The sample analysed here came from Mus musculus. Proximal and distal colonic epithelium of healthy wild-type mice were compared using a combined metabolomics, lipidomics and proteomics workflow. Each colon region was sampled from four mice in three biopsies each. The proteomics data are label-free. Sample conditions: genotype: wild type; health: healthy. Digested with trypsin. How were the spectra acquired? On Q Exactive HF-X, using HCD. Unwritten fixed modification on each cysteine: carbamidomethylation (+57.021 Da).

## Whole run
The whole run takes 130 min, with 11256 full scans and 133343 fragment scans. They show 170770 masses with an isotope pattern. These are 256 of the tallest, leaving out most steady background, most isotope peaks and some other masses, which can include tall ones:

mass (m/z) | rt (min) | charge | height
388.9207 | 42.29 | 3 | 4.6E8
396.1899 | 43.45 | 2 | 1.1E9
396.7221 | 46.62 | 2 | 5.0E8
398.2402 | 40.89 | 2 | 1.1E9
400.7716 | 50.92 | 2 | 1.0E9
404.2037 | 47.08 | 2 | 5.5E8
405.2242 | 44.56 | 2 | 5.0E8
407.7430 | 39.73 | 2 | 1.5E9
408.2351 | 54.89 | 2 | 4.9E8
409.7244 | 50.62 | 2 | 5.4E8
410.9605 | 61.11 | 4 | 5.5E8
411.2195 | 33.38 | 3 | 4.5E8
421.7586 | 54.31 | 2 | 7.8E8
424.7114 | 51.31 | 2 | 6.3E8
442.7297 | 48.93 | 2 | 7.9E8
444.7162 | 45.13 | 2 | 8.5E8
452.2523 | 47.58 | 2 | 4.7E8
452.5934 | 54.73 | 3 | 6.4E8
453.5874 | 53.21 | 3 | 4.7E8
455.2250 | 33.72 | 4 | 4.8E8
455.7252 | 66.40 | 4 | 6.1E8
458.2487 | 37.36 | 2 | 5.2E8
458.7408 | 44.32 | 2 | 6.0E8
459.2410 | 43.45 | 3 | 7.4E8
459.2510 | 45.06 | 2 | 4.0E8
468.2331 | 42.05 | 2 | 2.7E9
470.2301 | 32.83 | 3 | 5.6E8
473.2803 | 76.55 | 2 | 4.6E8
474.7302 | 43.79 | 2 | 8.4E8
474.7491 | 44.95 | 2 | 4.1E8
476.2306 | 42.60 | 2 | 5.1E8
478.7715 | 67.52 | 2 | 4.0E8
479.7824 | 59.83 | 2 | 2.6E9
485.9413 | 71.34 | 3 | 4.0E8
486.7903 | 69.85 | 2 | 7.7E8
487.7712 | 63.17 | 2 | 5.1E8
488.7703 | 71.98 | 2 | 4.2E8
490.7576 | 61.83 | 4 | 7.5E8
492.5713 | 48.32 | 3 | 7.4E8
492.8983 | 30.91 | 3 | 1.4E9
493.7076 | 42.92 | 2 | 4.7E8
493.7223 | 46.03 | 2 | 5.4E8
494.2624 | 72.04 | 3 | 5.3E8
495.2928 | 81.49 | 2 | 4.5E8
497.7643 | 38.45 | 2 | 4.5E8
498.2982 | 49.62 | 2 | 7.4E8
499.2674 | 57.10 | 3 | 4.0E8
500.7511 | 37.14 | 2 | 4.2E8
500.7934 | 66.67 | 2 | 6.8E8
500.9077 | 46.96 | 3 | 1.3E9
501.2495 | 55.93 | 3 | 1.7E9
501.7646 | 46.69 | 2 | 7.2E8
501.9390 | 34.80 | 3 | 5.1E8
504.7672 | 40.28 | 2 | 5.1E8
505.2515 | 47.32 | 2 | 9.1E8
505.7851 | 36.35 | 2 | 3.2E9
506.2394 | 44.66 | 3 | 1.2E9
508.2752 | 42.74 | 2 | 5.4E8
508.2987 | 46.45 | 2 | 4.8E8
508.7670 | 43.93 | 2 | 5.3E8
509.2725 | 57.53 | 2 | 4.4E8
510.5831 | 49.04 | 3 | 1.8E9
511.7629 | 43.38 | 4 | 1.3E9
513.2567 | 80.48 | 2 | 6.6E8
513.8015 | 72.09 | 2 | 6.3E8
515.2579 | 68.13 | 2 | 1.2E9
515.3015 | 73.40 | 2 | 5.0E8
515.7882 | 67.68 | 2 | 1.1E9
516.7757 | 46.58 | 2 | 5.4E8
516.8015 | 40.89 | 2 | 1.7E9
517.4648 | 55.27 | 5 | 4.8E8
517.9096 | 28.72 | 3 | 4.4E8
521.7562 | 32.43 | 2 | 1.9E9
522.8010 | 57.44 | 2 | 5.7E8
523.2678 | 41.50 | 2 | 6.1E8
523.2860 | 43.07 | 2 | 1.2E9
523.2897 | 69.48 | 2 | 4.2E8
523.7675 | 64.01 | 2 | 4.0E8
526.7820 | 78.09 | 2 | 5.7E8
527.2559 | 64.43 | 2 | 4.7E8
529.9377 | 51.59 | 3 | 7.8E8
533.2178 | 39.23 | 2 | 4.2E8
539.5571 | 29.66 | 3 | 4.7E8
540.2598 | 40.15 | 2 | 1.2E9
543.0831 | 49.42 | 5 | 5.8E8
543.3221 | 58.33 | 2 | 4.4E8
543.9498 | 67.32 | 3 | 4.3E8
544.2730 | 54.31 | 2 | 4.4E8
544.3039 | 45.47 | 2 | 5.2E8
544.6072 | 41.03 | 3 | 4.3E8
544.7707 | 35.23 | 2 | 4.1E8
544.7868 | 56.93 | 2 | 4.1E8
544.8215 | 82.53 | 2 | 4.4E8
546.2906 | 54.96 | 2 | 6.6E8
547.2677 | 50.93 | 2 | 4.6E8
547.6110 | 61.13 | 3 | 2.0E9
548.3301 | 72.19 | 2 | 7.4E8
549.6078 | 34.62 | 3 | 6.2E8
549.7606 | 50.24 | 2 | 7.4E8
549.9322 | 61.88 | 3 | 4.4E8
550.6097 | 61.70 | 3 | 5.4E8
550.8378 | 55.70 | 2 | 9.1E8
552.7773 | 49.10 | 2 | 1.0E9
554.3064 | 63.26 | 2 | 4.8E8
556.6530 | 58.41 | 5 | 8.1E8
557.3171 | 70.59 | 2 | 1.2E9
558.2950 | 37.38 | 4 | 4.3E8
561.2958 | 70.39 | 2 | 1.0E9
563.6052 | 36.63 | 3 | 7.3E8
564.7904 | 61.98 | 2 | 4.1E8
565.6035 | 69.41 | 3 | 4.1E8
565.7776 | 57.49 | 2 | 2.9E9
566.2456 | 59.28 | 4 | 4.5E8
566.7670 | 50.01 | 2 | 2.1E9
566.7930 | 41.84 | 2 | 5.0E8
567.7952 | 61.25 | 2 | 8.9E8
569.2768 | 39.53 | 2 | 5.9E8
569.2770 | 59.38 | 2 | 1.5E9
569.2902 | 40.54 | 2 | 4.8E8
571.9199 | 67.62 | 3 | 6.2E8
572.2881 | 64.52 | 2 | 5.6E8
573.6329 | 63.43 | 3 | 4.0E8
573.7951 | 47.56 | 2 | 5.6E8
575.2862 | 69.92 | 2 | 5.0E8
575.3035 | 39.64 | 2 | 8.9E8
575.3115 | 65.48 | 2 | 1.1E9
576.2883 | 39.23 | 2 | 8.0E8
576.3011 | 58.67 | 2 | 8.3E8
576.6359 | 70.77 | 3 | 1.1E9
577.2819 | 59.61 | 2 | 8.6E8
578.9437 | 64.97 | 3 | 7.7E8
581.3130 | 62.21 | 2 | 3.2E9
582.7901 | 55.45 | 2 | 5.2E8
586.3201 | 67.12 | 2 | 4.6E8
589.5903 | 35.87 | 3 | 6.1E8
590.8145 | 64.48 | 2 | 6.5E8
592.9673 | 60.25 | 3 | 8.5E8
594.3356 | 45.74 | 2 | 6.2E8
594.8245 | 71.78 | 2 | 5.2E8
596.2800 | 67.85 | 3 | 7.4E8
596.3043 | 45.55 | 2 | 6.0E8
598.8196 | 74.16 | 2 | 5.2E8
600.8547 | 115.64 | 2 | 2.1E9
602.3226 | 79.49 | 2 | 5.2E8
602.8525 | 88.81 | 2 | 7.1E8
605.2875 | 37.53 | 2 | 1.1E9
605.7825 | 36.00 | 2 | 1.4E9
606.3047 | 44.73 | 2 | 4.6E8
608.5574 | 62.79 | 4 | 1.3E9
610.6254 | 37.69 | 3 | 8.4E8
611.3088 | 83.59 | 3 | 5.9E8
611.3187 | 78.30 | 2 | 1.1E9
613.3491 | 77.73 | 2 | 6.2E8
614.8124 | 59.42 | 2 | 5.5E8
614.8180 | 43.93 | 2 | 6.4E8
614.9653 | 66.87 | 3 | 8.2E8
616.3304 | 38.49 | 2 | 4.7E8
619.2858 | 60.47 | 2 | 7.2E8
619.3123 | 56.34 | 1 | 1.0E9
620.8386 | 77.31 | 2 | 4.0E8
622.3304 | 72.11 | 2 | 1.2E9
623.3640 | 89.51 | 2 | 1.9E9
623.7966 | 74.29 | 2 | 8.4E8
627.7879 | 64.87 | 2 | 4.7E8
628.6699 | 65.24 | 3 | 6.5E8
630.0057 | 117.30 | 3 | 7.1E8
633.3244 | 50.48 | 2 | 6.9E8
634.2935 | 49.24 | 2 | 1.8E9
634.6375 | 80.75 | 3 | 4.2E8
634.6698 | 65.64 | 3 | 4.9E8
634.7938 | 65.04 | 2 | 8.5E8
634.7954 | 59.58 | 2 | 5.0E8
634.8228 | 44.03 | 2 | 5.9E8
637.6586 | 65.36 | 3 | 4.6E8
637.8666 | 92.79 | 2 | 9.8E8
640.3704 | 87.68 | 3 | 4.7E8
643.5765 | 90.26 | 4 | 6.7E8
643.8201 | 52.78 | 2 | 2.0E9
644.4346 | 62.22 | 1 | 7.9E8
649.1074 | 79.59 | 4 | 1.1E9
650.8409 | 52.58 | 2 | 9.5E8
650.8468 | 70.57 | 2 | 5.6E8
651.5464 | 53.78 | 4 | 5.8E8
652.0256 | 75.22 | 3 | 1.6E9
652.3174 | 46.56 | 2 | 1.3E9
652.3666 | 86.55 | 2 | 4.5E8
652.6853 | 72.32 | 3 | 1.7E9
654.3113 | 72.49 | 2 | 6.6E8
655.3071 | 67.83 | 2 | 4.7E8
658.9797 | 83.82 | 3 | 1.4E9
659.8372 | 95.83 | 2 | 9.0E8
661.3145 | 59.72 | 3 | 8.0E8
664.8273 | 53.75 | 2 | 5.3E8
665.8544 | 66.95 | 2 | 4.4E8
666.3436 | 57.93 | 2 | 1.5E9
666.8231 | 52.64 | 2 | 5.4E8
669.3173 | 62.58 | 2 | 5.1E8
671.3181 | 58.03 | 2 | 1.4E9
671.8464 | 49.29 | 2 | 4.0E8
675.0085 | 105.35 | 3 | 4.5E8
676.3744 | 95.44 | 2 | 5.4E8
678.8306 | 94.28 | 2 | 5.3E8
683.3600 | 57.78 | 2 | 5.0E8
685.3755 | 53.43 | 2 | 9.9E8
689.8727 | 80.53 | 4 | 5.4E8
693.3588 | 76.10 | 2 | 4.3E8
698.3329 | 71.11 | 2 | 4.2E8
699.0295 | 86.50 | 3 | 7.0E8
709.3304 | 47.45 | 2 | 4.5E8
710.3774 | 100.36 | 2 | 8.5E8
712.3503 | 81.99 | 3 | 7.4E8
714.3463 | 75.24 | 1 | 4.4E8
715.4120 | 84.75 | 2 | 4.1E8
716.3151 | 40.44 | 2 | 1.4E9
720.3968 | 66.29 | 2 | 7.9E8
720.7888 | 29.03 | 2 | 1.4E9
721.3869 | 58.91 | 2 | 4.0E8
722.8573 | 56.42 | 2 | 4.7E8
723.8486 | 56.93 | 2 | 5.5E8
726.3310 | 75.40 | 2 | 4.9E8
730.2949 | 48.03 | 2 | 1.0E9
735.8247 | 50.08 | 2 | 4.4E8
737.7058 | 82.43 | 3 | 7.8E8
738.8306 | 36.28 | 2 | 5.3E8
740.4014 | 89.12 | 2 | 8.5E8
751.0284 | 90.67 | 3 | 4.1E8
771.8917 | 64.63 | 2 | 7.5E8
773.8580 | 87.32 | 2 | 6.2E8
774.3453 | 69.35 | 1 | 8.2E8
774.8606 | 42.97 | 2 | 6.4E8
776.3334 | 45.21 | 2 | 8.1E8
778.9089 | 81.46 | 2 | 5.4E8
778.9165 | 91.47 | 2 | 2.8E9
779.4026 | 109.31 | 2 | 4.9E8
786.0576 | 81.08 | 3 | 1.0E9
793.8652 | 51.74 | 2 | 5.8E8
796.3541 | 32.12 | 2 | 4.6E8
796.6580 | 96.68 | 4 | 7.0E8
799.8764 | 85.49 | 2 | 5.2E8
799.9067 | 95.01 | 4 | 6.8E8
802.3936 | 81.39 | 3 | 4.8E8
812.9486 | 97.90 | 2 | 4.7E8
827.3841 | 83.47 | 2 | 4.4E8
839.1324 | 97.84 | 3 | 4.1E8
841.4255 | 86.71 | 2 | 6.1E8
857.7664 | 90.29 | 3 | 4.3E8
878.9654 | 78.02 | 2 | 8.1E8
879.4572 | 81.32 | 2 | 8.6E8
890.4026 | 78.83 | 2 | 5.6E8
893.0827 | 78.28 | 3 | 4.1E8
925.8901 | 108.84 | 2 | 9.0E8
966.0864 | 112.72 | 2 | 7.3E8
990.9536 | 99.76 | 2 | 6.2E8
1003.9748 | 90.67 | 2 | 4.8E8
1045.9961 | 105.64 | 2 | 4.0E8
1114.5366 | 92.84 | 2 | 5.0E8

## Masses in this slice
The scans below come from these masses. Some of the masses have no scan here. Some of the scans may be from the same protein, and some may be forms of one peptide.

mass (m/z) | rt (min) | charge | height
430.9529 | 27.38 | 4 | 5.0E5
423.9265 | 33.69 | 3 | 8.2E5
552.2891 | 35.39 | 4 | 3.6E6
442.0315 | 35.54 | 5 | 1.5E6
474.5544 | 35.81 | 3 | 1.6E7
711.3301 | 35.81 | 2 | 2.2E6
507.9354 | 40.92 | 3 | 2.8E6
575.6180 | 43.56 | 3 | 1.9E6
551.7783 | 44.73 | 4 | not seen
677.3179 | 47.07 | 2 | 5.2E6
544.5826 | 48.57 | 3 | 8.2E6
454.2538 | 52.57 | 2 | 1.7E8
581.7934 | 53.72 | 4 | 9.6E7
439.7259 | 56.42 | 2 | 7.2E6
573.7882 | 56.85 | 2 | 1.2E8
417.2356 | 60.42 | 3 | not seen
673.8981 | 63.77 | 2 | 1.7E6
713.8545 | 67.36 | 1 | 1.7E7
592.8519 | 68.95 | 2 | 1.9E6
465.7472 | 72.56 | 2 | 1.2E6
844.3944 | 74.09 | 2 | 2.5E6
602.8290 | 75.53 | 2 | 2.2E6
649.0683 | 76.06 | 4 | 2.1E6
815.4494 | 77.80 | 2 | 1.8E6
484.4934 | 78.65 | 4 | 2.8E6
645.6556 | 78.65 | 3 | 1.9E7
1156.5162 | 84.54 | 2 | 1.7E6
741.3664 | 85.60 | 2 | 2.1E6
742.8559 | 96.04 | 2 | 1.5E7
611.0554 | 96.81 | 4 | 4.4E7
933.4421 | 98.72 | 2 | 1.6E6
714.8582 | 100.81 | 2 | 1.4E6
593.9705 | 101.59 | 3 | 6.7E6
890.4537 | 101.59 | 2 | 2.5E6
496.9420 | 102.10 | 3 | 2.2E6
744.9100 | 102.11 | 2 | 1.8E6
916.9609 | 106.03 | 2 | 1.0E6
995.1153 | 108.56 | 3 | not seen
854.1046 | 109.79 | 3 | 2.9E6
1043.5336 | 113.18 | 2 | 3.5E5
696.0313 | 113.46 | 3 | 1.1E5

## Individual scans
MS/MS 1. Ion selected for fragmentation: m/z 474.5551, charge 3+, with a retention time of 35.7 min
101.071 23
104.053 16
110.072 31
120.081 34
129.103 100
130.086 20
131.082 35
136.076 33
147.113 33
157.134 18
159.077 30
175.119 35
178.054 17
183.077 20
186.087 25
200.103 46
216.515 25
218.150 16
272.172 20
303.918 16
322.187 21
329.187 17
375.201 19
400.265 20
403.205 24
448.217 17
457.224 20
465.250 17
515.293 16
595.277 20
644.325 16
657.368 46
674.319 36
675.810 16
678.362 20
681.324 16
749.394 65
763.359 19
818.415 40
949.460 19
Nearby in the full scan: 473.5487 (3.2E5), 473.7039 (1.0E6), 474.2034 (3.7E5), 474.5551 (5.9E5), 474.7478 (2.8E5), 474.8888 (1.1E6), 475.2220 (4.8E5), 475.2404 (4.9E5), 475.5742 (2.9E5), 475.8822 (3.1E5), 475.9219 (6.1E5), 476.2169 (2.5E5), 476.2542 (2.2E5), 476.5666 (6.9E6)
Explained peaks: {"y1": 147.11, "y2": 218.15, "y7": 818.42, "y8": 949.46, "y12^2": 675.81, "b2": 159.08, "y1-H2O": 129.10, "y1-NH3": 130.09, "a2": 131.08, "immonium Q": 101.07, "immonium M": 104.05}
Sequence: ASGQEMN[+0.9840]GKNWAK 0.85; or ASGQEMNGKN[+0.9840]WAK 0.10

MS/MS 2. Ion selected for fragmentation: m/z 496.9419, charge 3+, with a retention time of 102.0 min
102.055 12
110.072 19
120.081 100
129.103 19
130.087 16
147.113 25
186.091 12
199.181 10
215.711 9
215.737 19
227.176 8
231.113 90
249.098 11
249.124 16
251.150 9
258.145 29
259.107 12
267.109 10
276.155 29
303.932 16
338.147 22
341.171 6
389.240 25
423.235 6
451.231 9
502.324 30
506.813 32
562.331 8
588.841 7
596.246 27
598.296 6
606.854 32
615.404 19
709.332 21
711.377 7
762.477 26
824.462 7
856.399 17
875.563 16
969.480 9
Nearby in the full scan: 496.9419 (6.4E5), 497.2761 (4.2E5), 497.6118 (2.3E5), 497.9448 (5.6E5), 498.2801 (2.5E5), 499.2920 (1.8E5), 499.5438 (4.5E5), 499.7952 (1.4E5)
Explained peaks: {"y1": 147.11, "y2": 276.16, "y3": 389.24, "y4": 502.32, "y5": 615.40, "y6": 762.48, "y7": 875.56, "y8^2": 506.81, "y10^2": 606.85, "y1-H2O": 129.10, "y1-NH3": 130.09, "y2-H2O": 258.15, "y9-H2O^2": 562.33, "b2-H2O": 259.11, "b5-H2O": 596.25, "b6-H2O": 709.33, "b7-H2O": 856.40, "b8-H2O": 969.48, "a1": 102.06, "a2": 249.12, "internal-LL-CO": 199.18, "internal-LL": 227.18, "internal-EH-H2O": 249.10, "internal-HI": 251.15, "internal-EH": 267.11, "internal-AEH": 338.15, "internal-AEHI": 451.23, "immonium H": 110.07, "immonium F": 120.08}
Sequence: EFAEHIFLLIEK 0.99

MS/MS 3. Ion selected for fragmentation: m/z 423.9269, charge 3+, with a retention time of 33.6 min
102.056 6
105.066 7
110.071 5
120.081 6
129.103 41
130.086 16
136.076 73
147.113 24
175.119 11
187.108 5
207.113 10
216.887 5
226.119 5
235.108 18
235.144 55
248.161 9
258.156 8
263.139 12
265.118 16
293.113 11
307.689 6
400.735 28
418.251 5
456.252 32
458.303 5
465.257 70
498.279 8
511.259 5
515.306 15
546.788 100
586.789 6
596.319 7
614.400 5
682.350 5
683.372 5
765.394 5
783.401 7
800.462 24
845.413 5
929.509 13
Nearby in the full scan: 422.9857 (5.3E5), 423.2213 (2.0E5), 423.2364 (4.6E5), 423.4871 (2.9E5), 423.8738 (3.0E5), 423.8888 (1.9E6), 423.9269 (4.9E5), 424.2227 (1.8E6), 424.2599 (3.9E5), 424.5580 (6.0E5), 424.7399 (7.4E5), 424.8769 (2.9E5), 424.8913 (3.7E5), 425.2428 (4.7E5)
Explained peaks: {"y1": 147.11, "b4": 456.25, "b6": 683.37, "y1-H2O": 129.10, "y1-NH3": 130.09, "parent-NH3^3": 418.25, "immonium E": 102.06}
Sequence: LRGEINKVVNK 0.90

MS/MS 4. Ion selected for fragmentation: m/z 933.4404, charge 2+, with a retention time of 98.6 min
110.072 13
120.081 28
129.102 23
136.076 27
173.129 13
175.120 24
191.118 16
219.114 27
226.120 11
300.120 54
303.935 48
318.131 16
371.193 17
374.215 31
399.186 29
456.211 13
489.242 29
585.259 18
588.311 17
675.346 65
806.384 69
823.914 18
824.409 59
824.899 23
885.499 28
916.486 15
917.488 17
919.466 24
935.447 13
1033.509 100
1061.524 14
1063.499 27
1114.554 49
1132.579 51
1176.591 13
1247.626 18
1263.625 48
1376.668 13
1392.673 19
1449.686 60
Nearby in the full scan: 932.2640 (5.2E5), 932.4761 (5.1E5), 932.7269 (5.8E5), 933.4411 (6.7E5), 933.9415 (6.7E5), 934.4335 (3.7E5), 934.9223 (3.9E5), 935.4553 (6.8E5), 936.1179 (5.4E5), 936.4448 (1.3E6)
Explained peaks: {"y1": 175.12, "y3": 374.22, "y4": 489.24, "y5": 588.31, "y6": 675.35, "y7": 806.38, "y8": 919.47, "y9": 1033.51, "y10": 1132.58, "y11": 1263.63, "y12": 1392.67, "y13": 1449.69, "b3": 318.13, "b3-H2O": 300.12, "b4-H2O": 399.19, "b5-H2O": 456.21, "b6-H2O": 585.26}
Sequence: ESTVGEMVNLMSVDAQR 0.99

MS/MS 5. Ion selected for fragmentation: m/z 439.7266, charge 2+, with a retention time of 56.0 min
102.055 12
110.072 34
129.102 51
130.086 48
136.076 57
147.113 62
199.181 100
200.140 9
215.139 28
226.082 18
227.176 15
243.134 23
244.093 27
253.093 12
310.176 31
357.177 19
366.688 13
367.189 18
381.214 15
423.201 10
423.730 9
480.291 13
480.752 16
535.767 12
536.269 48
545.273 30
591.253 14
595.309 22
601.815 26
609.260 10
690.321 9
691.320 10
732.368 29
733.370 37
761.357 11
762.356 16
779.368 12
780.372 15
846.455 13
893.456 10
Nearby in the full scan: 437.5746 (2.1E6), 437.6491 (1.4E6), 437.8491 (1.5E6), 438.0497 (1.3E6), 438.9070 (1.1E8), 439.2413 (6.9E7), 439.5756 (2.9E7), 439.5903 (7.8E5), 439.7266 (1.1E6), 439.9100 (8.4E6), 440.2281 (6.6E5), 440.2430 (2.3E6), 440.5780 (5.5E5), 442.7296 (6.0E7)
Explained peaks: {"y1": 147.11, "b4": 357.18, "y1-H2O": 129.10, "y1-NH3": 130.09, "y6-H2O": 690.32, "y6-NH3": 691.32, "immonium E": 102.06}
Sequence: GLEGMIMK 0.90

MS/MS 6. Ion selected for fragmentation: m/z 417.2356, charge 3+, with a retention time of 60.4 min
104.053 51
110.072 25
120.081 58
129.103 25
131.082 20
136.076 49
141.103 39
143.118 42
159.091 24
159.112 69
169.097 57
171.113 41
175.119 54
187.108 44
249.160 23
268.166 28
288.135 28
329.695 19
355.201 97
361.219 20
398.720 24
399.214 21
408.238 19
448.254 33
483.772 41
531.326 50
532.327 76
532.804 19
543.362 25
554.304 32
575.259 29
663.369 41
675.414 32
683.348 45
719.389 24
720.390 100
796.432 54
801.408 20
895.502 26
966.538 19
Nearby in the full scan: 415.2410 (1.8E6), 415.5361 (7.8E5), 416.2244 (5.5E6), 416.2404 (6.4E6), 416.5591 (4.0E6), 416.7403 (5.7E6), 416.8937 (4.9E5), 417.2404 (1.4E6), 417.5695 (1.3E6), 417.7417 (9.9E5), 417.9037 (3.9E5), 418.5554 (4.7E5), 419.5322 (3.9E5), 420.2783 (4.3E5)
Explained peaks: {"y1": 175.12, "y4": 554.30, "y5": 683.35, "y6": 796.43, "y6^2": 398.72, "y7": 895.50, "y7^2": 448.25, "y8": 966.54, "y8^2": 483.77, "b2": 187.11, "b4": 355.20, "b2-H2O": 169.10, "a2": 159.11, "internal-AV-CO": 143.12, "internal-AV": 171.11, "internal-PAV": 268.17, "immonium H": 110.07}
Sequence: VSPAVIEHLER 0.99

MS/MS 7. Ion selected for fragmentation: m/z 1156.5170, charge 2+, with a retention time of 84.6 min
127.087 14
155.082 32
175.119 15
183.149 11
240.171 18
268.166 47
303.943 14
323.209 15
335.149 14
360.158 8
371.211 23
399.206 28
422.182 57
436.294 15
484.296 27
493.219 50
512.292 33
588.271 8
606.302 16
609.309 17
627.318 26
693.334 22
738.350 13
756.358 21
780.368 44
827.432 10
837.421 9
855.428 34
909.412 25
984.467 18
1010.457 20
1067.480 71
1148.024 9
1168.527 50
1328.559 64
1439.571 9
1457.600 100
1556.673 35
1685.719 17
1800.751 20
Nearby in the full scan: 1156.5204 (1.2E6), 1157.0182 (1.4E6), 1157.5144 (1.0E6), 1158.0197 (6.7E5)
Explained peaks: {"y1": 175.12, "y2": 335.15, "y3": 422.18, "y4": 493.22, "y5": 606.30, "y6": 693.33, "y7": 780.37, "y8": 909.41, "y9": 1010.46, "y10": 1067.48, "y11": 1168.53, "y12": 1328.56, "y13": 1457.60, "y14": 1556.67, "y15": 1685.72, "y16": 1800.75, "b2": 155.08, "b3": 268.17, "b4": 399.21, "b5": 512.29, "b6": 627.32, "b7": 756.36, "b8": 855.43, "b9": 984.47, "b6-H2O": 609.31, "b7-H2O": 738.35, "b8-H2O": 837.42, "a2": 127.09, "a3": 240.17, "a4": 371.21, "a5": 484.30, "a8": 827.43, "internal-MLD": 360.16}
Sequence: GPIMLDEVECTGTESSLASCR 0.99

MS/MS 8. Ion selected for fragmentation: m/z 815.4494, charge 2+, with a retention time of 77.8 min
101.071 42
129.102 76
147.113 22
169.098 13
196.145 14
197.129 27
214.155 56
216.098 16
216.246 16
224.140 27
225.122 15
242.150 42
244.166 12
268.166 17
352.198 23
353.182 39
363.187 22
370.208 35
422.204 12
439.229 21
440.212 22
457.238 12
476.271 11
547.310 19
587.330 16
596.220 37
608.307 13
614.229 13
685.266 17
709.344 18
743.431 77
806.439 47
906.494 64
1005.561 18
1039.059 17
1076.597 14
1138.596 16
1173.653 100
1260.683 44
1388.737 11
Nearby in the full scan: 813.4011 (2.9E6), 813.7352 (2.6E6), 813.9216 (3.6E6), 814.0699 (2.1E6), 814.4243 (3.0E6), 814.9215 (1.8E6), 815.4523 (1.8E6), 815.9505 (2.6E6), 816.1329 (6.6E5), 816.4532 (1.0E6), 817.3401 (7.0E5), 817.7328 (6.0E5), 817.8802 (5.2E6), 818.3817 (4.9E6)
Explained peaks: {"y1": 147.11, "y3": 363.19, "y4": 476.27, "y5": 547.31, "y7": 743.43, "y8": 906.49, "y9": 1005.56, "y10": 1076.60, "y11": 1173.65, "y11^2": 587.33, "y12": 1260.68, "y13": 1388.74, "b2": 242.15, "b3": 370.21, "b4": 457.24, "y1-H2O": 129.10, "b2-H2O": 224.14, "b2-NH3": 225.12, "b3-H2O": 352.20, "b3-NH3": 353.18, "b4-H2O": 439.23, "b4-NH3": 440.21, "b6-NH3": 608.31, "a1": 101.07, "a2": 214.16, "parent-H2O^2": 806.44, "internal-PA": 169.10, "internal-PV": 197.13, "internal-QS": 216.10, "internal-PAV": 268.17}
Sequence: QLQSPAVYPVALSEK 0.99

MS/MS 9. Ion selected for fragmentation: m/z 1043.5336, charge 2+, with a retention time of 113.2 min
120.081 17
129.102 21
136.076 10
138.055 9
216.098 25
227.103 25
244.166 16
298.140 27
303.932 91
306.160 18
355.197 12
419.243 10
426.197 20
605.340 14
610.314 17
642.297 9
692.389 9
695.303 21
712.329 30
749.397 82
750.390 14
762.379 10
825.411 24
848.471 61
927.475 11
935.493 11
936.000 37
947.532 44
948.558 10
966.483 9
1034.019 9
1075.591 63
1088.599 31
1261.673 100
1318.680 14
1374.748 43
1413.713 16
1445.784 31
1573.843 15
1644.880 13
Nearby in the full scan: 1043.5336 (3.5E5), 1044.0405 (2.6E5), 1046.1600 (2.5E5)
Explained peaks: {"y2": 306.16, "y3": 419.24, "y5": 605.34, "y6": 692.39, "y7": 749.40, "y8": 848.47, "y9": 947.53, "y10": 1075.59, "y11": 1261.67, "y12": 1374.75, "y13": 1445.78, "y14": 1573.84, "y15": 1644.88, "y17^2": 936.00, "b2": 216.10, "b7": 712.33, "b8": 825.41, "y17-NH3^2": 927.48, "b7-NH3": 695.30, "internal-PE": 227.10, "internal-PEA": 298.14, "internal-PEAQ": 426.20}
Sequence: TNPEAQALWQVVGSSVIMR 0.90

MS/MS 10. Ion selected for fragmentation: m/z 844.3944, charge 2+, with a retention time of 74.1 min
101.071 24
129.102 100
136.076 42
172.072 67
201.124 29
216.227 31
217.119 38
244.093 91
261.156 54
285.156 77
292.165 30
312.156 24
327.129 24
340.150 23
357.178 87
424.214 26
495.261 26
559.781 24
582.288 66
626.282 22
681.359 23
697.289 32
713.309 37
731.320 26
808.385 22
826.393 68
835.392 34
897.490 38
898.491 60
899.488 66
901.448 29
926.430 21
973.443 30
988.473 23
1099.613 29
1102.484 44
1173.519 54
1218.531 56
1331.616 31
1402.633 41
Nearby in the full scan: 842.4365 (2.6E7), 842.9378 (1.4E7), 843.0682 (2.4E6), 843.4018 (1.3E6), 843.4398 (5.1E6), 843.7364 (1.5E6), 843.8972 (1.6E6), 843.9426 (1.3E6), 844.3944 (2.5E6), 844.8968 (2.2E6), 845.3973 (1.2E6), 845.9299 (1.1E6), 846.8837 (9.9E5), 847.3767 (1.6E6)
Explained peaks: {"y2": 261.16, "y3": 424.21, "y4": 495.26, "y5": 582.29, "y6": 681.36, "y8": 901.45, "y9": 988.47, "y11": 1218.53, "y12": 1331.62, "b2": 244.09, "b3": 357.18, "b3-NH3": 340.15, "a1": 101.07, "parent-H2O^2": 835.39, "immonium Y": 136.08}
Sequence: QDILDDSGYVSAYKN 0.99

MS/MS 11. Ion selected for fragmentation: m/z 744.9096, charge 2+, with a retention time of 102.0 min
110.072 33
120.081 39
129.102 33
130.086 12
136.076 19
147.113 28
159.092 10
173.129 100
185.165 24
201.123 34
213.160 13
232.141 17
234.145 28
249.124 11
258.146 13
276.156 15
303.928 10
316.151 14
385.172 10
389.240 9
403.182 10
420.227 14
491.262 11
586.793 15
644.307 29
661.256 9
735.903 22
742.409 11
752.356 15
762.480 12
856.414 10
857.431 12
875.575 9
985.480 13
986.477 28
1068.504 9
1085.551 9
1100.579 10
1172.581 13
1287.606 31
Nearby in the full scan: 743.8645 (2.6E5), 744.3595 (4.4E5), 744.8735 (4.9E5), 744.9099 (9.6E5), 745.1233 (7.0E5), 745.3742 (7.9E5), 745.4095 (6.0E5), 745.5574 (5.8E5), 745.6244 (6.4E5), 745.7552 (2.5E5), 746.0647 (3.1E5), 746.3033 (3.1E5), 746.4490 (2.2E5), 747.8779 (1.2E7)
Same neutral mass as scan 2, in a different charge state and at about the same time. The peaks in common include scan 2's y1, y2, y3 and y6.
Explained peaks: {"y1": 147.11, "y2": 276.16, "y3": 389.24, "y6": 762.48, "b9": 1100.58, "y1-H2O": 129.10, "y1-NH3": 130.09, "y2-H2O": 258.15, "a2": 249.12, "parent-H2O^2": 735.90, "immonium H": 110.07, "immonium F": 120.08}
Sequence: EFAEHIFLLIEK 0.90

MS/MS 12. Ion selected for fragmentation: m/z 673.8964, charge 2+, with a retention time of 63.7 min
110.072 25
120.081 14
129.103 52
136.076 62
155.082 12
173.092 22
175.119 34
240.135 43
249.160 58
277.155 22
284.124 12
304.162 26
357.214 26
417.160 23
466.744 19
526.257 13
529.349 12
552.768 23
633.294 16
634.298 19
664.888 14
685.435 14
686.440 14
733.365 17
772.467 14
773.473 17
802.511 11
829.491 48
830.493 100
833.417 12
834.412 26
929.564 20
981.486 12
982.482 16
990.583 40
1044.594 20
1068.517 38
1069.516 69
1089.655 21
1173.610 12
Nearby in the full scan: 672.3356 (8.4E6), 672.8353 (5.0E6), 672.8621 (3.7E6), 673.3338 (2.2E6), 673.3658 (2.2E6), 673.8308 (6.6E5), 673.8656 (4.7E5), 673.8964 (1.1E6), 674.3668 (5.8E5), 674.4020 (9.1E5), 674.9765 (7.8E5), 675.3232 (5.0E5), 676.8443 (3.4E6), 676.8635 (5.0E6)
Explained peaks: {"y8": 802.51, "y10": 990.58, "y11": 1089.66, "b3": 357.21, "y1-H2O": 129.10, "b2-H2O": 240.14, "parent-H2O^2": 664.89}
Sequence: EKVSTAVLSITAK 0.90
Likely co-fragmented peptide: ATEDVGSGVALVAR, charge 2, m/z 672.86; its peaks: b2 173.09, y1 175.12, b4 417.16, y5 529.35, y7 685.44, y8 772.47, y9 829.49

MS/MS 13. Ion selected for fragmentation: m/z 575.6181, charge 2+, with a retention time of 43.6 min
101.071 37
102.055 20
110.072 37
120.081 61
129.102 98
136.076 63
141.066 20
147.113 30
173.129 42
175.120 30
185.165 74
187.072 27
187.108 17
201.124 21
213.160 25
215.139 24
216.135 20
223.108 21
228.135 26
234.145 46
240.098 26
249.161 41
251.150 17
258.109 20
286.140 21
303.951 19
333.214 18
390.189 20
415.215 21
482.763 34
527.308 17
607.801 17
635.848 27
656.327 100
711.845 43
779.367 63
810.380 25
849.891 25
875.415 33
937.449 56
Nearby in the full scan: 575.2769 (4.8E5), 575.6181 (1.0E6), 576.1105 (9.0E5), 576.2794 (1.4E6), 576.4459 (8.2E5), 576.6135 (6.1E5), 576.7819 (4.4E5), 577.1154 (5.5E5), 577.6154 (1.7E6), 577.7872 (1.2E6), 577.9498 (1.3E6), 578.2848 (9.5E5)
Explained peaks: none made
Sequence: unknown

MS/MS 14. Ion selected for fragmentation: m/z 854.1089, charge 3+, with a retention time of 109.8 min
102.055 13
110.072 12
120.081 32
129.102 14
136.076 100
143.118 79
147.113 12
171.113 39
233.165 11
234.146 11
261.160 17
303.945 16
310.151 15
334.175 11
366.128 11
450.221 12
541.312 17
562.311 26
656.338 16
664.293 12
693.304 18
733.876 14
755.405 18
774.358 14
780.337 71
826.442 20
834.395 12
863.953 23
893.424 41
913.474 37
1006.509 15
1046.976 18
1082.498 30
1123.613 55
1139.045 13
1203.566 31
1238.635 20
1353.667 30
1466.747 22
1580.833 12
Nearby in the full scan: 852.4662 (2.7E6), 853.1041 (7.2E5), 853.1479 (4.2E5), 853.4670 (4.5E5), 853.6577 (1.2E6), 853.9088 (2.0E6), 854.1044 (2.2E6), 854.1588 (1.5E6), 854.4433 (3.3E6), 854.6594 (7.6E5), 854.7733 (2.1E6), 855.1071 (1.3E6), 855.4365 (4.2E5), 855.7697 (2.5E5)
Explained peaks: {"y1": 147.11, "y5": 541.31, "y6": 656.34, "y7": 755.41, "y8": 826.44, "y9": 913.47, "y11": 1123.61, "y11^2": 562.31, "y12": 1238.64, "y13": 1353.67, "y14": 1466.75, "y14^2": 733.88, "y16^2": 863.95, "b2": 171.11, "b3": 334.18, "b8": 834.40, "y1-H2O": 129.10, "a2": 143.12, "internal-IF-CO": 233.17, "internal-IF": 261.16, "internal-YSD": 366.13, "immonium H": 110.07, "immonium F": 120.08, "immonium Y": 136.08}
Sequence: AVYSDANIFLLDDPLSAVDSHVAK 0.90
Likely co-fragmented peptide: TAHYGMLFDEYQGLSHLEALEILSNESESK, charge 4, m/z 853.66; its peaks: y2 234.15, b3 310.15, y4 450.22, y6 693.30, b7 774.36, y7 780.34, y8 893.42, y9 1006.51

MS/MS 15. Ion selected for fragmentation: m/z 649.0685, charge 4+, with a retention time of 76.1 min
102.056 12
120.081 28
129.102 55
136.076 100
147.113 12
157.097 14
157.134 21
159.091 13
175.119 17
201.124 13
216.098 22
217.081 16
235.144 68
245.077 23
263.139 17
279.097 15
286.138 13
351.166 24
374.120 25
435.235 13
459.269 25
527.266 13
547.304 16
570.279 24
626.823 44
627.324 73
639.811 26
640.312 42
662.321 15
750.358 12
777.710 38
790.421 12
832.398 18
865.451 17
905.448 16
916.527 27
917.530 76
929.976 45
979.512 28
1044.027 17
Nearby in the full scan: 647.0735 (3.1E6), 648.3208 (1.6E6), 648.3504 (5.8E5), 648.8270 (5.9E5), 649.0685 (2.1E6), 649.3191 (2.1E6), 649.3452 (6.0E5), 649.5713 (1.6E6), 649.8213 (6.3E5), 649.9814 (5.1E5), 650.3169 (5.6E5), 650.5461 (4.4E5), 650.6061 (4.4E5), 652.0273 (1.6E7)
Explained peaks: {"y1": 147.11, "y15^2": 865.45, "y16^2": 929.98, "y17^2": 979.51, "y18^2": 1044.03, "y20^3": 777.71, "b2": 263.14, "y1-H2O": 129.10, "a2": 235.14, "internal-DEE": 374.12, "immonium E": 102.06, "immonium Y": 136.08}
Sequence: VYDEEVEEQVLKAEAEKAEQEK 0.90

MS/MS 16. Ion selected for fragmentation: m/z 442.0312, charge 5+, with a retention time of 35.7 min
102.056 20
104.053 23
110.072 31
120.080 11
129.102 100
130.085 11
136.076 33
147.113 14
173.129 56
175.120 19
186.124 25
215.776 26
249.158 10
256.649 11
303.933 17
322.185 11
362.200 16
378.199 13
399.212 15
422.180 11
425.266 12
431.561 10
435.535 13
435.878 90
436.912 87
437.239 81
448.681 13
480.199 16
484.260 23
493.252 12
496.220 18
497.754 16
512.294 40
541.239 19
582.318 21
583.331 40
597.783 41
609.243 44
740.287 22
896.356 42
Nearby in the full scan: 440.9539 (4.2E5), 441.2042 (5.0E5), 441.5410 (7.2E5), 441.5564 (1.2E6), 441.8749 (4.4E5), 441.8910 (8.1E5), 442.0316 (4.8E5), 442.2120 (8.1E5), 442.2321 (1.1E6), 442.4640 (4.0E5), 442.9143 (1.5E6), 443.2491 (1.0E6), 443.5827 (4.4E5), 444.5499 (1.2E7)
Explained peaks: {"y1": 147.11, "y8^2": 484.26, "y10^2": 582.32, "y1-H2O": 129.10, "y1-NH3": 130.09, "a2": 173.13, "immonium E": 102.06, "immonium H": 110.07, "immonium Y": 136.08}
Sequence: SLEEERTPTPVHYKPHGTK 0.60; or other 0.40

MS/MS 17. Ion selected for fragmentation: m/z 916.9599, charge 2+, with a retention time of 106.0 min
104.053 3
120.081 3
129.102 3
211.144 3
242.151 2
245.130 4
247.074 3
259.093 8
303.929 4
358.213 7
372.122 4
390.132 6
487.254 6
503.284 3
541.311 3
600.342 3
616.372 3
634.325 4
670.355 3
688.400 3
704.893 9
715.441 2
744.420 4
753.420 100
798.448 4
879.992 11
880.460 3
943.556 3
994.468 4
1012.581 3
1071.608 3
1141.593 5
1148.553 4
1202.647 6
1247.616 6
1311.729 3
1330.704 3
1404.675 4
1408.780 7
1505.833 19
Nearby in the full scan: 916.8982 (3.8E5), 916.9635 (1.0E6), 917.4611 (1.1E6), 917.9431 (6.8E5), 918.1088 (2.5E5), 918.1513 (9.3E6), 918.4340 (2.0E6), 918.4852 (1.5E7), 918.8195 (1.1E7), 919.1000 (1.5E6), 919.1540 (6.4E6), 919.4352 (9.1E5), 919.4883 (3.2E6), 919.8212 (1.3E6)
Explained peaks: {"y4": 503.28, "y5": 616.37, "y6": 715.44, "y8": 943.56, "y9": 1071.61, "y10": 1202.65, "y11": 1330.70, "b2": 259.09, "b3": 390.13, "y1-H2O": 129.10, "b3-H2O": 372.12, "immonium M": 104.05}
Sequence: EEMLQMQDIVLNEIK 0.99

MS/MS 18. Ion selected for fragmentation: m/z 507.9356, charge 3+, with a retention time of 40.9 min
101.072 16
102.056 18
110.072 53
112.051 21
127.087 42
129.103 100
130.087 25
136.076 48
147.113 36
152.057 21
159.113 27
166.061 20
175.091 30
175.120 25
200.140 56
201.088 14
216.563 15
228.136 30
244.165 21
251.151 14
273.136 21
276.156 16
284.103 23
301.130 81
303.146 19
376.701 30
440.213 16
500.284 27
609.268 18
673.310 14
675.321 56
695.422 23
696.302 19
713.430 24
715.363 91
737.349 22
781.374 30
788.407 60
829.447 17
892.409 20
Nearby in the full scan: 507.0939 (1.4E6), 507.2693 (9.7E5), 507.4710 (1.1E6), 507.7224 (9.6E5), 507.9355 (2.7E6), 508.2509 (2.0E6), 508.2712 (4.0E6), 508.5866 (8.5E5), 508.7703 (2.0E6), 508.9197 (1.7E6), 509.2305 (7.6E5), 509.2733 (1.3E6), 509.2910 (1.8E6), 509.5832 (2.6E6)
Explained peaks: {"y1": 147.11, "y6": 781.37, "b5": 500.28, "y1-H2O": 129.10, "y1-NH3": 130.09, "y7-NH3": 892.41, "immonium Q": 101.07, "immonium E": 102.06, "immonium Y": 136.08}
Sequence: VKGTNIQENEYVK 0.90

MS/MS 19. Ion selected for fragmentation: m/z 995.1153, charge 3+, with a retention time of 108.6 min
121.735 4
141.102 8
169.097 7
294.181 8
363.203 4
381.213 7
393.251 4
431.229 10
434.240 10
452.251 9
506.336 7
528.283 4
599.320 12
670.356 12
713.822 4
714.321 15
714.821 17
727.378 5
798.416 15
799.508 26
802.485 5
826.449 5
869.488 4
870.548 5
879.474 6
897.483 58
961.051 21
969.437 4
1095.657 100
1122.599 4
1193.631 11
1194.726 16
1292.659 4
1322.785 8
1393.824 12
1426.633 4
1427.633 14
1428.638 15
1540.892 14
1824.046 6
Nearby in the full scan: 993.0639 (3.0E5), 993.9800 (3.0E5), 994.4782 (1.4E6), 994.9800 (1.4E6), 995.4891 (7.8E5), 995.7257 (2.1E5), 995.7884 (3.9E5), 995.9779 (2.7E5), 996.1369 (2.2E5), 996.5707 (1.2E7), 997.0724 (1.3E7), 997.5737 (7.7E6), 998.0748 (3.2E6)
Explained peaks: {"y8": 969.44, "y11": 1292.66}
Sequence: DGKDYIFEVMDCSMPLIGEHQVEDR 0.60; or other 0.40

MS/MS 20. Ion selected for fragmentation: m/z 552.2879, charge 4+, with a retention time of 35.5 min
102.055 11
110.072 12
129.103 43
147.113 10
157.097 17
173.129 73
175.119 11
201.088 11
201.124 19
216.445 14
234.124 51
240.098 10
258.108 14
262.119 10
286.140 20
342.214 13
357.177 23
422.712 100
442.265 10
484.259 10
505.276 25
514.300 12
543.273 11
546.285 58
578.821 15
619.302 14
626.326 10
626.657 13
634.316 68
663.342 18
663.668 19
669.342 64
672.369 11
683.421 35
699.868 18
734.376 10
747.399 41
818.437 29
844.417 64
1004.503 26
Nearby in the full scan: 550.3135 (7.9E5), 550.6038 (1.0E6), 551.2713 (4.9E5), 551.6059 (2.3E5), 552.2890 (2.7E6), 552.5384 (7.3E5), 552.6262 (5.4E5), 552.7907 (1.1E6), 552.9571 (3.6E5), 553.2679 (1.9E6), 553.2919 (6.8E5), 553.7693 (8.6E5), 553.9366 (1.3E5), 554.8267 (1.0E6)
Explained peaks: {"y1": 147.11, "y8^2": 484.26, "y16^3": 626.33, "y17^3": 669.34, "b2": 201.12, "y1-H2O": 129.10, "y12-H2O^2": 672.37, "a2": 173.13, "immonium E": 102.06, "immonium H": 110.07, "y16^3 M+1": 626.66}
Sequence: SLEEERTPTPVHYKPHGTK 0.60; or other 0.40

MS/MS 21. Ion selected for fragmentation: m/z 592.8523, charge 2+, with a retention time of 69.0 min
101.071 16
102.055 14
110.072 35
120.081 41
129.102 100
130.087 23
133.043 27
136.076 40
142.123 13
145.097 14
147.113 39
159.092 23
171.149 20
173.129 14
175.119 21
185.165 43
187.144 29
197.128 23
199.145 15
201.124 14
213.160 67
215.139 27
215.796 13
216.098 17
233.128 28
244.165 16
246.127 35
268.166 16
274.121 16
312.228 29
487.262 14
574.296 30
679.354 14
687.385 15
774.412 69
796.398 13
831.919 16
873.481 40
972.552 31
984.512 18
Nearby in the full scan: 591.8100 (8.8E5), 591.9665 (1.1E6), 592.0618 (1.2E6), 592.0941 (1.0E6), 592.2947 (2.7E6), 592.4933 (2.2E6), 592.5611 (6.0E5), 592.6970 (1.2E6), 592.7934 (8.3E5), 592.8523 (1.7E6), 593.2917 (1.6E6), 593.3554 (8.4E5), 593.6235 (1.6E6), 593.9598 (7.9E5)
Explained peaks: {"y1": 175.12, "y4": 487.26, "y5": 574.30, "y6": 687.39, "y7": 774.41, "y8": 873.48, "y9": 972.55, "b2": 213.16, "b3": 312.23, "a2": 185.17, "immonium Q": 101.07}
Sequence: LVVVSISPQSR 0.99

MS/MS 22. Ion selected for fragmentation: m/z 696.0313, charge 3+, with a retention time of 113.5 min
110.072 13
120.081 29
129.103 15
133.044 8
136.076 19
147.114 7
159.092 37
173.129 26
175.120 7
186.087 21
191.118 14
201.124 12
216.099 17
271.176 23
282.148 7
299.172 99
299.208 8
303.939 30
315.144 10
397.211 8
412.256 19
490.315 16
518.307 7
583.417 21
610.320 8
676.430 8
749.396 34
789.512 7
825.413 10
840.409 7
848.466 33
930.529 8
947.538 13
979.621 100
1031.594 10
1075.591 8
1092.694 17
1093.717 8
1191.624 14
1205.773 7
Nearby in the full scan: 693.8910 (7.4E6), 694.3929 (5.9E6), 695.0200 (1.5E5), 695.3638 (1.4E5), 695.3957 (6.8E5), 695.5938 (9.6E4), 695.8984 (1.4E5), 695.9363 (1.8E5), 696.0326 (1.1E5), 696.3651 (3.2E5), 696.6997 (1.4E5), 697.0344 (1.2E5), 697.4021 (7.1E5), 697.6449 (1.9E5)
Same neutral mass as scan 9, in a different charge state and at about the same time. Shared peaks include scan 9's b2, b8, y7, y8, y9 and y10.
Explained peaks: {"y1": 175.12, "y4": 518.31, "y7": 749.40, "y8": 848.47, "y9": 947.54, "y10": 1075.59, "b2": 216.10, "b8": 825.41, "internal-PEAQAL": 610.32, "immonium W": 159.09}
Sequence: TNPEAQALWQVVGSSVIMR 0.90

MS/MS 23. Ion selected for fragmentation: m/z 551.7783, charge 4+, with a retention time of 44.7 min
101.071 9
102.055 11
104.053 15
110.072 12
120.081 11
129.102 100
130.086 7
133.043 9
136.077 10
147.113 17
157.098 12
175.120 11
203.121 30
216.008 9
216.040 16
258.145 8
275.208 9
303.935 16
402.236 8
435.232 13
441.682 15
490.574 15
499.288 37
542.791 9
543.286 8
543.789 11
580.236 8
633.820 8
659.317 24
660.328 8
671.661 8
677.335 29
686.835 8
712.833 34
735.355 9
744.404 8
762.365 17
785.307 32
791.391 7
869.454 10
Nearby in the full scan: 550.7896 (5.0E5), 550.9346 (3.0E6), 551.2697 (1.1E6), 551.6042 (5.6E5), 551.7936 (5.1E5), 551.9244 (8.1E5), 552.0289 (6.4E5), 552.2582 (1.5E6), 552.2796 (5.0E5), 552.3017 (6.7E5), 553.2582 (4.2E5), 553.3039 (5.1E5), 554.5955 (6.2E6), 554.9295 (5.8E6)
Explained peaks: {"y1": 147.11, "b2": 157.10, "y1-NH3": 130.09, "y2-NH3": 258.15, "y4-H2O": 499.29, "b7-H2O": 735.36, "a2": 129.10, "immonium Q": 101.07, "immonium E": 102.06, "immonium H": 110.07, "immonium Y": 136.08}
Sequence: GVQTHTEEEKTGYVQELQK 0.60; or other 0.40
Likely co-fragmented peptide: HSQTTDDPLCPPGTK, charge 3, m/z 551.92; its peaks: y4 402.24, y6 659.32, b7 785.31, y8 869.45

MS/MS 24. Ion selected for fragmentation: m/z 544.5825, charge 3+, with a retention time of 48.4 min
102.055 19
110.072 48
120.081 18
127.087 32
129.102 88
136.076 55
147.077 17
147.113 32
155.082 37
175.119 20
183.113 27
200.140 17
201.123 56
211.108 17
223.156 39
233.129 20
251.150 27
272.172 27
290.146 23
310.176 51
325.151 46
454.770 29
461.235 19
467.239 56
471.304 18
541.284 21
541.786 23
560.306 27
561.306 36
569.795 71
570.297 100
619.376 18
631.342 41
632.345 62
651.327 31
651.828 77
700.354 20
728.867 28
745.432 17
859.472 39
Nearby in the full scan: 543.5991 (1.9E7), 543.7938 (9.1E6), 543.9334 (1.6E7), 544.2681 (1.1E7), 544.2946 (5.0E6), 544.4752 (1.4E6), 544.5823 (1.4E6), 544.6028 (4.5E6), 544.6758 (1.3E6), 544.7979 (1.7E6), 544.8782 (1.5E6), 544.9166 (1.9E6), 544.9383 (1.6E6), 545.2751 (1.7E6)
Explained peaks: {"y1": 147.11, "y2": 310.18, "b2": 251.15, "y1-H2O": 129.10, "y2-NH3^2": 147.08, "a2": 223.16, "immonium H": 110.07, "immonium F": 120.08, "immonium Y": 136.08}
Sequence: HIGYDDSSKGFDYK 0.60; or other 0.40

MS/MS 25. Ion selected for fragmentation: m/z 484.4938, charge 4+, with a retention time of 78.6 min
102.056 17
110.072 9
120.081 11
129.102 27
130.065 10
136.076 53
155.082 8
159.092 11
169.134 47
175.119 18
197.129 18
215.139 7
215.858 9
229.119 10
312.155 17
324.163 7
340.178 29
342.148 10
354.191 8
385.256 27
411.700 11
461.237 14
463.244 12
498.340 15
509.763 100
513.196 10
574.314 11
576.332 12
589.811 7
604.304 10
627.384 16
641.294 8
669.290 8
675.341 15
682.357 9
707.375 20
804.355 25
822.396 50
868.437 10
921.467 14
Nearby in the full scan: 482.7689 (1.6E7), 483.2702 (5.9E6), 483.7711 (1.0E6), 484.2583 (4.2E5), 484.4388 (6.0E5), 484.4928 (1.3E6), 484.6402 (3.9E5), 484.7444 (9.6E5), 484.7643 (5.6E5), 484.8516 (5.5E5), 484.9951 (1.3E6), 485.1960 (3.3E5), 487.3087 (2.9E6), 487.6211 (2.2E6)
Explained peaks: {"y1": 175.12, "y3": 463.24, "y4": 576.33, "y5": 707.38, "y5^2": 354.19, "y6": 822.40, "y6^2": 411.70, "y7": 921.47, "y7^2": 461.24, "y8^2": 509.76, "y8^3": 340.18, "b6": 804.36, "internal-PV-CO": 169.13, "internal-PV": 197.13, "internal-PVD": 312.16, "internal-YGYE": 513.20, "immonium E": 102.06, "immonium Y": 136.08}
Sequence: YKYGYEIPVDMLCKR 0.99

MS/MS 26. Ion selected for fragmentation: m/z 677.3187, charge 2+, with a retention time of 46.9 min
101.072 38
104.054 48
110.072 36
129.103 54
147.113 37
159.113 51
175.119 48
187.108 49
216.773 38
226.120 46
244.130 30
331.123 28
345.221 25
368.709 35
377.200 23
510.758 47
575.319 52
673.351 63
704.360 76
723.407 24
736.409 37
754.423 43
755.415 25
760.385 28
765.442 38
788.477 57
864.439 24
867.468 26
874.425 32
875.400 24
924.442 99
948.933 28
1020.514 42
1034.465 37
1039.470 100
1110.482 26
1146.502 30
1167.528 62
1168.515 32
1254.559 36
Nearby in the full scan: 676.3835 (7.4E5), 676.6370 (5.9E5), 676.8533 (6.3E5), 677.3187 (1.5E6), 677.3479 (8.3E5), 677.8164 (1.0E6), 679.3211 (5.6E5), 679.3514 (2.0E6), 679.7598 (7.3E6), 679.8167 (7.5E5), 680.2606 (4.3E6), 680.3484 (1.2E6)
Explained peaks: {"y1": 175.12, "y3": 345.22, "y5": 575.32, "y6": 704.36, "y8": 924.44, "y9": 1039.47, "y11": 1167.53, "y12": 1254.56, "b2": 187.11, "b3": 244.13, "b3-H2O": 226.12, "a2": 159.11, "internal-SGAD": 331.12}
Sequence: VSGADGYETEGIR 0.99

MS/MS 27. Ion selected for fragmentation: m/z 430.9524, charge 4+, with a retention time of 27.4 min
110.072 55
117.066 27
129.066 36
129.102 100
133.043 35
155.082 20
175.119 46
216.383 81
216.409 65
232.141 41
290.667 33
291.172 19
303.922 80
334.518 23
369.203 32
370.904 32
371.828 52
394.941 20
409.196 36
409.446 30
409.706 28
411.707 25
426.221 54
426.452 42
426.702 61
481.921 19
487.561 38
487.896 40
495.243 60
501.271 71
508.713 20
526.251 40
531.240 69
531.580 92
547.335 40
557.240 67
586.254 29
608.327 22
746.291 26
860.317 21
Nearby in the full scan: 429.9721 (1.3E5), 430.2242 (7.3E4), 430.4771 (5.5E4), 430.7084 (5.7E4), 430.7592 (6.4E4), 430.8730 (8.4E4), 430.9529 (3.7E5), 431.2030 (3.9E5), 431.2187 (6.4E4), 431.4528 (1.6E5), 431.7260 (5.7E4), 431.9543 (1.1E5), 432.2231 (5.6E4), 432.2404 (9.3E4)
Explained peaks: {"y1": 175.12, "y2": 232.14, "y3": 369.20, "y4": 426.22, "y5": 586.25, "y6": 746.29, "y9^2": 508.71, "y10^2": 557.24, "y10^3": 371.83, "y14^3": 526.25, "y14^4": 394.94, "b5": 495.24, "b6": 608.33, "y4-NH3": 409.20, "a2": 117.07, "parent-H2O^4": 426.45, "internal-PG": 155.08, "immonium H": 110.07, "immonium C(cam)": 133.04, "parent-H2O^4 M+1": 426.70}
Sequence: SGGHRIPGVNCCGHGR 0.99

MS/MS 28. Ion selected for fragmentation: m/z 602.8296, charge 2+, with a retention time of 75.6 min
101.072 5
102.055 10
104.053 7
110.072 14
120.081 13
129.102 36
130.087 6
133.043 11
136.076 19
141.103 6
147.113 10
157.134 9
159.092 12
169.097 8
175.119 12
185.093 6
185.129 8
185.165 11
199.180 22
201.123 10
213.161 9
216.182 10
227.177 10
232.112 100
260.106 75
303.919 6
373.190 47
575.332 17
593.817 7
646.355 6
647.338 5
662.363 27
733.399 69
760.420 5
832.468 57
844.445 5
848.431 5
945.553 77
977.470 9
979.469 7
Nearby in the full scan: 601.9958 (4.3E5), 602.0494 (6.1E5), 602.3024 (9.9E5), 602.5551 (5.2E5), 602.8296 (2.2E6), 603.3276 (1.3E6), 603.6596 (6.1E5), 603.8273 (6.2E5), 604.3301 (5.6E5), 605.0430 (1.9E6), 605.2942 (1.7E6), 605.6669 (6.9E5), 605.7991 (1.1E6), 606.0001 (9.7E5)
Explained peaks: {"y1": 175.12, "y5": 575.33, "y6": 662.36, "y7": 733.40, "y8": 832.47, "y9": 945.55, "b2": 260.11, "b3": 373.19, "a1": 133.04, "a2": 232.11, "internal-SP": 185.09, "internal-VL-CO": 185.17, "internal-VL": 213.16, "immonium F": 120.08}
Sequence: CVLVASPGFVR 0.99

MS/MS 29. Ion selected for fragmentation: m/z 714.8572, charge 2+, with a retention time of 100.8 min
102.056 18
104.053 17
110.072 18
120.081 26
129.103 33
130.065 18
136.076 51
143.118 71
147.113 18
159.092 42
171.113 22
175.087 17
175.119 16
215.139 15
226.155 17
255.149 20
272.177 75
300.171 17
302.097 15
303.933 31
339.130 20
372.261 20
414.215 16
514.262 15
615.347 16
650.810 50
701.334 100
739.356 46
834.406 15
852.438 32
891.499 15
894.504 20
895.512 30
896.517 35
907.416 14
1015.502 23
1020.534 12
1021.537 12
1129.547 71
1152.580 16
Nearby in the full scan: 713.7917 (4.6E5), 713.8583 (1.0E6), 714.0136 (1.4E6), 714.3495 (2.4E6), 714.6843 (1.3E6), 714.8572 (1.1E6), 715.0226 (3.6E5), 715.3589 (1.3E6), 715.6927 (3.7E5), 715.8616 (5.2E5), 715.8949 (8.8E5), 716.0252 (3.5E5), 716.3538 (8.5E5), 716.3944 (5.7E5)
Explained peaks: {"y1": 175.12, "y6": 739.36, "y7": 852.44, "y8": 1015.50, "y9": 1129.55, "b2": 300.17, "b3": 414.22, "a2": 272.18, "immonium F": 120.08, "immonium Y": 136.08, "immonium W": 159.09}
Sequence: WINYISFCGLR 0.99

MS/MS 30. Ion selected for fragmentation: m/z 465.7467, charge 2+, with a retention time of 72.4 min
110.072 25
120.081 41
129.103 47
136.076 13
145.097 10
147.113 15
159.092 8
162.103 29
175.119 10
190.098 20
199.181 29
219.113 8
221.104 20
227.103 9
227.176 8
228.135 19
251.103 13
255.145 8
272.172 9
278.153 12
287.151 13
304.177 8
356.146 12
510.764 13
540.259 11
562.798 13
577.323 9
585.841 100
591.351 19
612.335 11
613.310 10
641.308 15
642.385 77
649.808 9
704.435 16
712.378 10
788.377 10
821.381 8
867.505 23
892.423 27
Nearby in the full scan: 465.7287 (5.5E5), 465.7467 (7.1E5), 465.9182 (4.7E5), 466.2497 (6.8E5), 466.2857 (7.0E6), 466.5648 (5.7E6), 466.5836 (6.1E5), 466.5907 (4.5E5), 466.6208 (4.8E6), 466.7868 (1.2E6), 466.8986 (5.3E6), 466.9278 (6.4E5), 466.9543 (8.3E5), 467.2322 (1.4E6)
Explained peaks: {"y1": 175.12, "y5": 613.31, "y6": 712.38, "b2": 219.11, "y2-H2O": 304.18, "immonium F": 120.08, "immonium Y": 136.08}
Sequence: FAVAYGFR 0.85; or FAVFYGAR 0.05

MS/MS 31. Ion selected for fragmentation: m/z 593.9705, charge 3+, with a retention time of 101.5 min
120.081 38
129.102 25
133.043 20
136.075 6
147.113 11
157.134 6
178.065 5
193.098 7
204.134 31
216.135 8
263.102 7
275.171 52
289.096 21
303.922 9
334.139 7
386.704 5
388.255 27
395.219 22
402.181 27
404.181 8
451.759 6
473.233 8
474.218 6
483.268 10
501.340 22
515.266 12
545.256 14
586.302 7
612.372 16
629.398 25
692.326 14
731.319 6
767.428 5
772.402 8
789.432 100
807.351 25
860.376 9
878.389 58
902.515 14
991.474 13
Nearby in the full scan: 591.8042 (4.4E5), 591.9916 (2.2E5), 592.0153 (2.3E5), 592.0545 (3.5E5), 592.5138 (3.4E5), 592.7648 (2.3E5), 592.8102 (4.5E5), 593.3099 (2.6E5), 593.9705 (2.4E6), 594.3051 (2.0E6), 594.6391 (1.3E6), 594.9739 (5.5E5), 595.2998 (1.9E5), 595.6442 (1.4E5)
Explained peaks: {"y1": 147.11, "y2": 204.13, "y3": 275.17, "y4": 388.26, "y5": 501.34, "y6": 629.40, "y7": 789.43, "y7^2": 395.22, "y8": 902.52, "y8^2": 451.76, "b2": 216.14, "b4": 474.22, "b5": 545.26, "b6": 692.33, "b7": 807.35, "b7^2": 404.18, "b8": 878.39, "b9": 991.47, "y1-H2O": 129.10, "y6-NH3": 612.37, "y7-NH3": 772.40, "y7-NH3^2": 386.70, "b8-H2O": 860.38, "internal-FD": 263.10, "internal-CQ": 289.10, "internal-AFD": 334.14, "internal-ICQ": 402.18, "internal-ICQL": 515.27, "immonium F": 120.08, "immonium C(cam)": 133.04}
Sequence: SKEEAFDAICQLIAGK 0.99

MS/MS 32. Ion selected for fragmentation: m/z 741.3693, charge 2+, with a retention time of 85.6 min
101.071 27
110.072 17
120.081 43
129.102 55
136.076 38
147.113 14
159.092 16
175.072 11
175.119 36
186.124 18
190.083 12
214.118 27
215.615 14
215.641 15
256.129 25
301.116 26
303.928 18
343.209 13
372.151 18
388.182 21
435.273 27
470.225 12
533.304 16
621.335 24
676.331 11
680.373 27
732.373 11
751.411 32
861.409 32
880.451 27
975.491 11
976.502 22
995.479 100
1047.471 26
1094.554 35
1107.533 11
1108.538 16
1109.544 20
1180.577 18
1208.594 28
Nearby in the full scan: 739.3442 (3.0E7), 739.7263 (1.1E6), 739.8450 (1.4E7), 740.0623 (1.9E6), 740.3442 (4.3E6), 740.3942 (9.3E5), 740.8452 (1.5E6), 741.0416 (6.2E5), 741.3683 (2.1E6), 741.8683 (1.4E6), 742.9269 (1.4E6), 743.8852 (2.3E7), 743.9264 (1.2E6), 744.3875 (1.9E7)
Explained peaks: {"y1": 175.12, "y5": 533.30, "y6": 680.37, "y7": 751.41, "y8": 880.45, "y9": 995.48, "y10": 1094.55, "y11": 1208.59, "b2": 175.07, "b4": 388.18, "b3-H2O": 256.13, "b5-NH3": 470.23, "internal-VN-CO": 186.12, "internal-VN": 214.12, "immonium F": 120.08}
Sequence: SSVNVDEAFSSLAR 0.99

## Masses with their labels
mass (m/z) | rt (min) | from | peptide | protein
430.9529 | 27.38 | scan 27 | SGGHRIPGVNCCGHGR | Pld1
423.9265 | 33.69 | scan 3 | LRGEINKVVNK | Ruvbl1
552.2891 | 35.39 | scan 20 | SLEEERTPTPVHYKPHGTK (uncertain) | Mrpl28, if the peptide is right
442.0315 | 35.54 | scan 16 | SLEEERTPTPVHYKPHGTK (uncertain) | Mrpl28, if the peptide is right
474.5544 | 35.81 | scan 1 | ASGQEMN[+0.9840]GKNWAK (site uncertain) | Tppp3
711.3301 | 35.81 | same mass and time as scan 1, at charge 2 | ASGQEMN[+0.9840]GKNWAK (site uncertain) | Tppp3
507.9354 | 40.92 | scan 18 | VKGTNIQENEYVK | Pelo
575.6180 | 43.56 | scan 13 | unknown | -
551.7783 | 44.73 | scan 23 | GVQTHTEEEKTGYVQELQK (uncertain) | Fstl1, if the peptide is right
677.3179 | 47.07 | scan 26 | VSGADGYETEGIR | Mcm6
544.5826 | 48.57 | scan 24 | HIGYDDSSKGFDYK (uncertain) | Mat2a, if the peptide is right
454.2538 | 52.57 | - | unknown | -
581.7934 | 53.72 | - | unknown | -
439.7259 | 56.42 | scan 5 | GLEGMIMK | Pld1
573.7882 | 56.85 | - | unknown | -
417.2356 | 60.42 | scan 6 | VSPAVIEHLER | Gatc
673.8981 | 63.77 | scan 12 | EKVSTAVLSITAK | Psmd1
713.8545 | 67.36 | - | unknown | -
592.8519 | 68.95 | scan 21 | LVVVSISPQSR | Ciao3
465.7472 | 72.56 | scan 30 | FAVAYGFR | Ciao3
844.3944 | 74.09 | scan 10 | QDILDDSGYVSAYKN | Tppp3
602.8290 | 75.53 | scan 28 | CVLVASPGFVR | Pelo
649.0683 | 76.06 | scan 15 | VYDEEVEEQVLKAEAEKAEQEK | Washc2
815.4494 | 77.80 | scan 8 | QLQSPAVYPVALSEK | Naprt
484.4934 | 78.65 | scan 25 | YKYGYEIPVDMLCKR | Psma6
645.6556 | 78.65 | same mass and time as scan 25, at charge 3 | YKYGYEIPVDMLCKR | Psma6
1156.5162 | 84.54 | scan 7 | GPIMLDEVECTGTESSLASCR | Lgals3bp
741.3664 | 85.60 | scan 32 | SSVNVDEAFSSLAR | Rab13
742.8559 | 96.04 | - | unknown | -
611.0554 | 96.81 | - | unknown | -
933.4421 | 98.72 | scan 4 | ESTVGEMVNLMSVDAQR | Abcc3
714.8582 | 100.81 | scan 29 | WINYISFCGLR | Pld1
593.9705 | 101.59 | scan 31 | SKEEAFDAICQLIAGK | Tppp3
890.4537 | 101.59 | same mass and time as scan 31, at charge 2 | SKEEAFDAICQLIAGK | Tppp3
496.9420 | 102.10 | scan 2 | EFAEHIFLLIEK | Cmas
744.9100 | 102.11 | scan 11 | EFAEHIFLLIEK | Cmas
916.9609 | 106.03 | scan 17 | EEMLQMQDIVLNEIK | Polb
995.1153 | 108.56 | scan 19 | DGKDYIFEVMDCSMPLIGEHQVEDR (uncertain) | Syn2, if the peptide is right
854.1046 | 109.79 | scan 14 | AVYSDANIFLLDDPLSAVDSHVAK | Abcc3
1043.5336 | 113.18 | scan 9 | TNPEAQALWQVVGSSVIMR | Lgals3bp
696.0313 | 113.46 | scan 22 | TNPEAQALWQVVGSSVIMR | Lgals3bp

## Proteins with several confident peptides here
- Scans 1, 10 and 31: 3 peptides of Tubulin polymerization-promoting protein family member 3 (Tppp3, Q9CRB6). These scans cover residues 25-37, 91-106 and 152-166 of its 176 residues.
- Scans 4 and 14: 2 peptides of ATP-binding cassette sub-family C member 3 (Abcc3, B2RX12). These scans cover residues 402-418 and 763-786 of its 1523 residues.
- Scans 5, 27 and 29: 3 peptides of Phospholipase D1 (Pld1, Q9Z280). These scans cover residues 221-228, 230-245 and 869-879 of its 1074 residues.
- Scans 7, 9 and 22: 2 peptides of Galectin-3-binding protein (Lgals3bp, Q07797). These scans cover residues 84-104 and 178-196 of its 577 residues.
- Scans 18 and 28: 2 peptides of Protein pelota homolog (Pelo, Q80X73). These scans cover residues 83-95 and 204-214 of its 385 residues.
- Scans 21 and 30: 2 peptides of Cytosolic iron-sulfur assembly component 3 (Ciao3, Q7TMW6). These scans cover residues 111-121 and 364-371 of its 476 residues.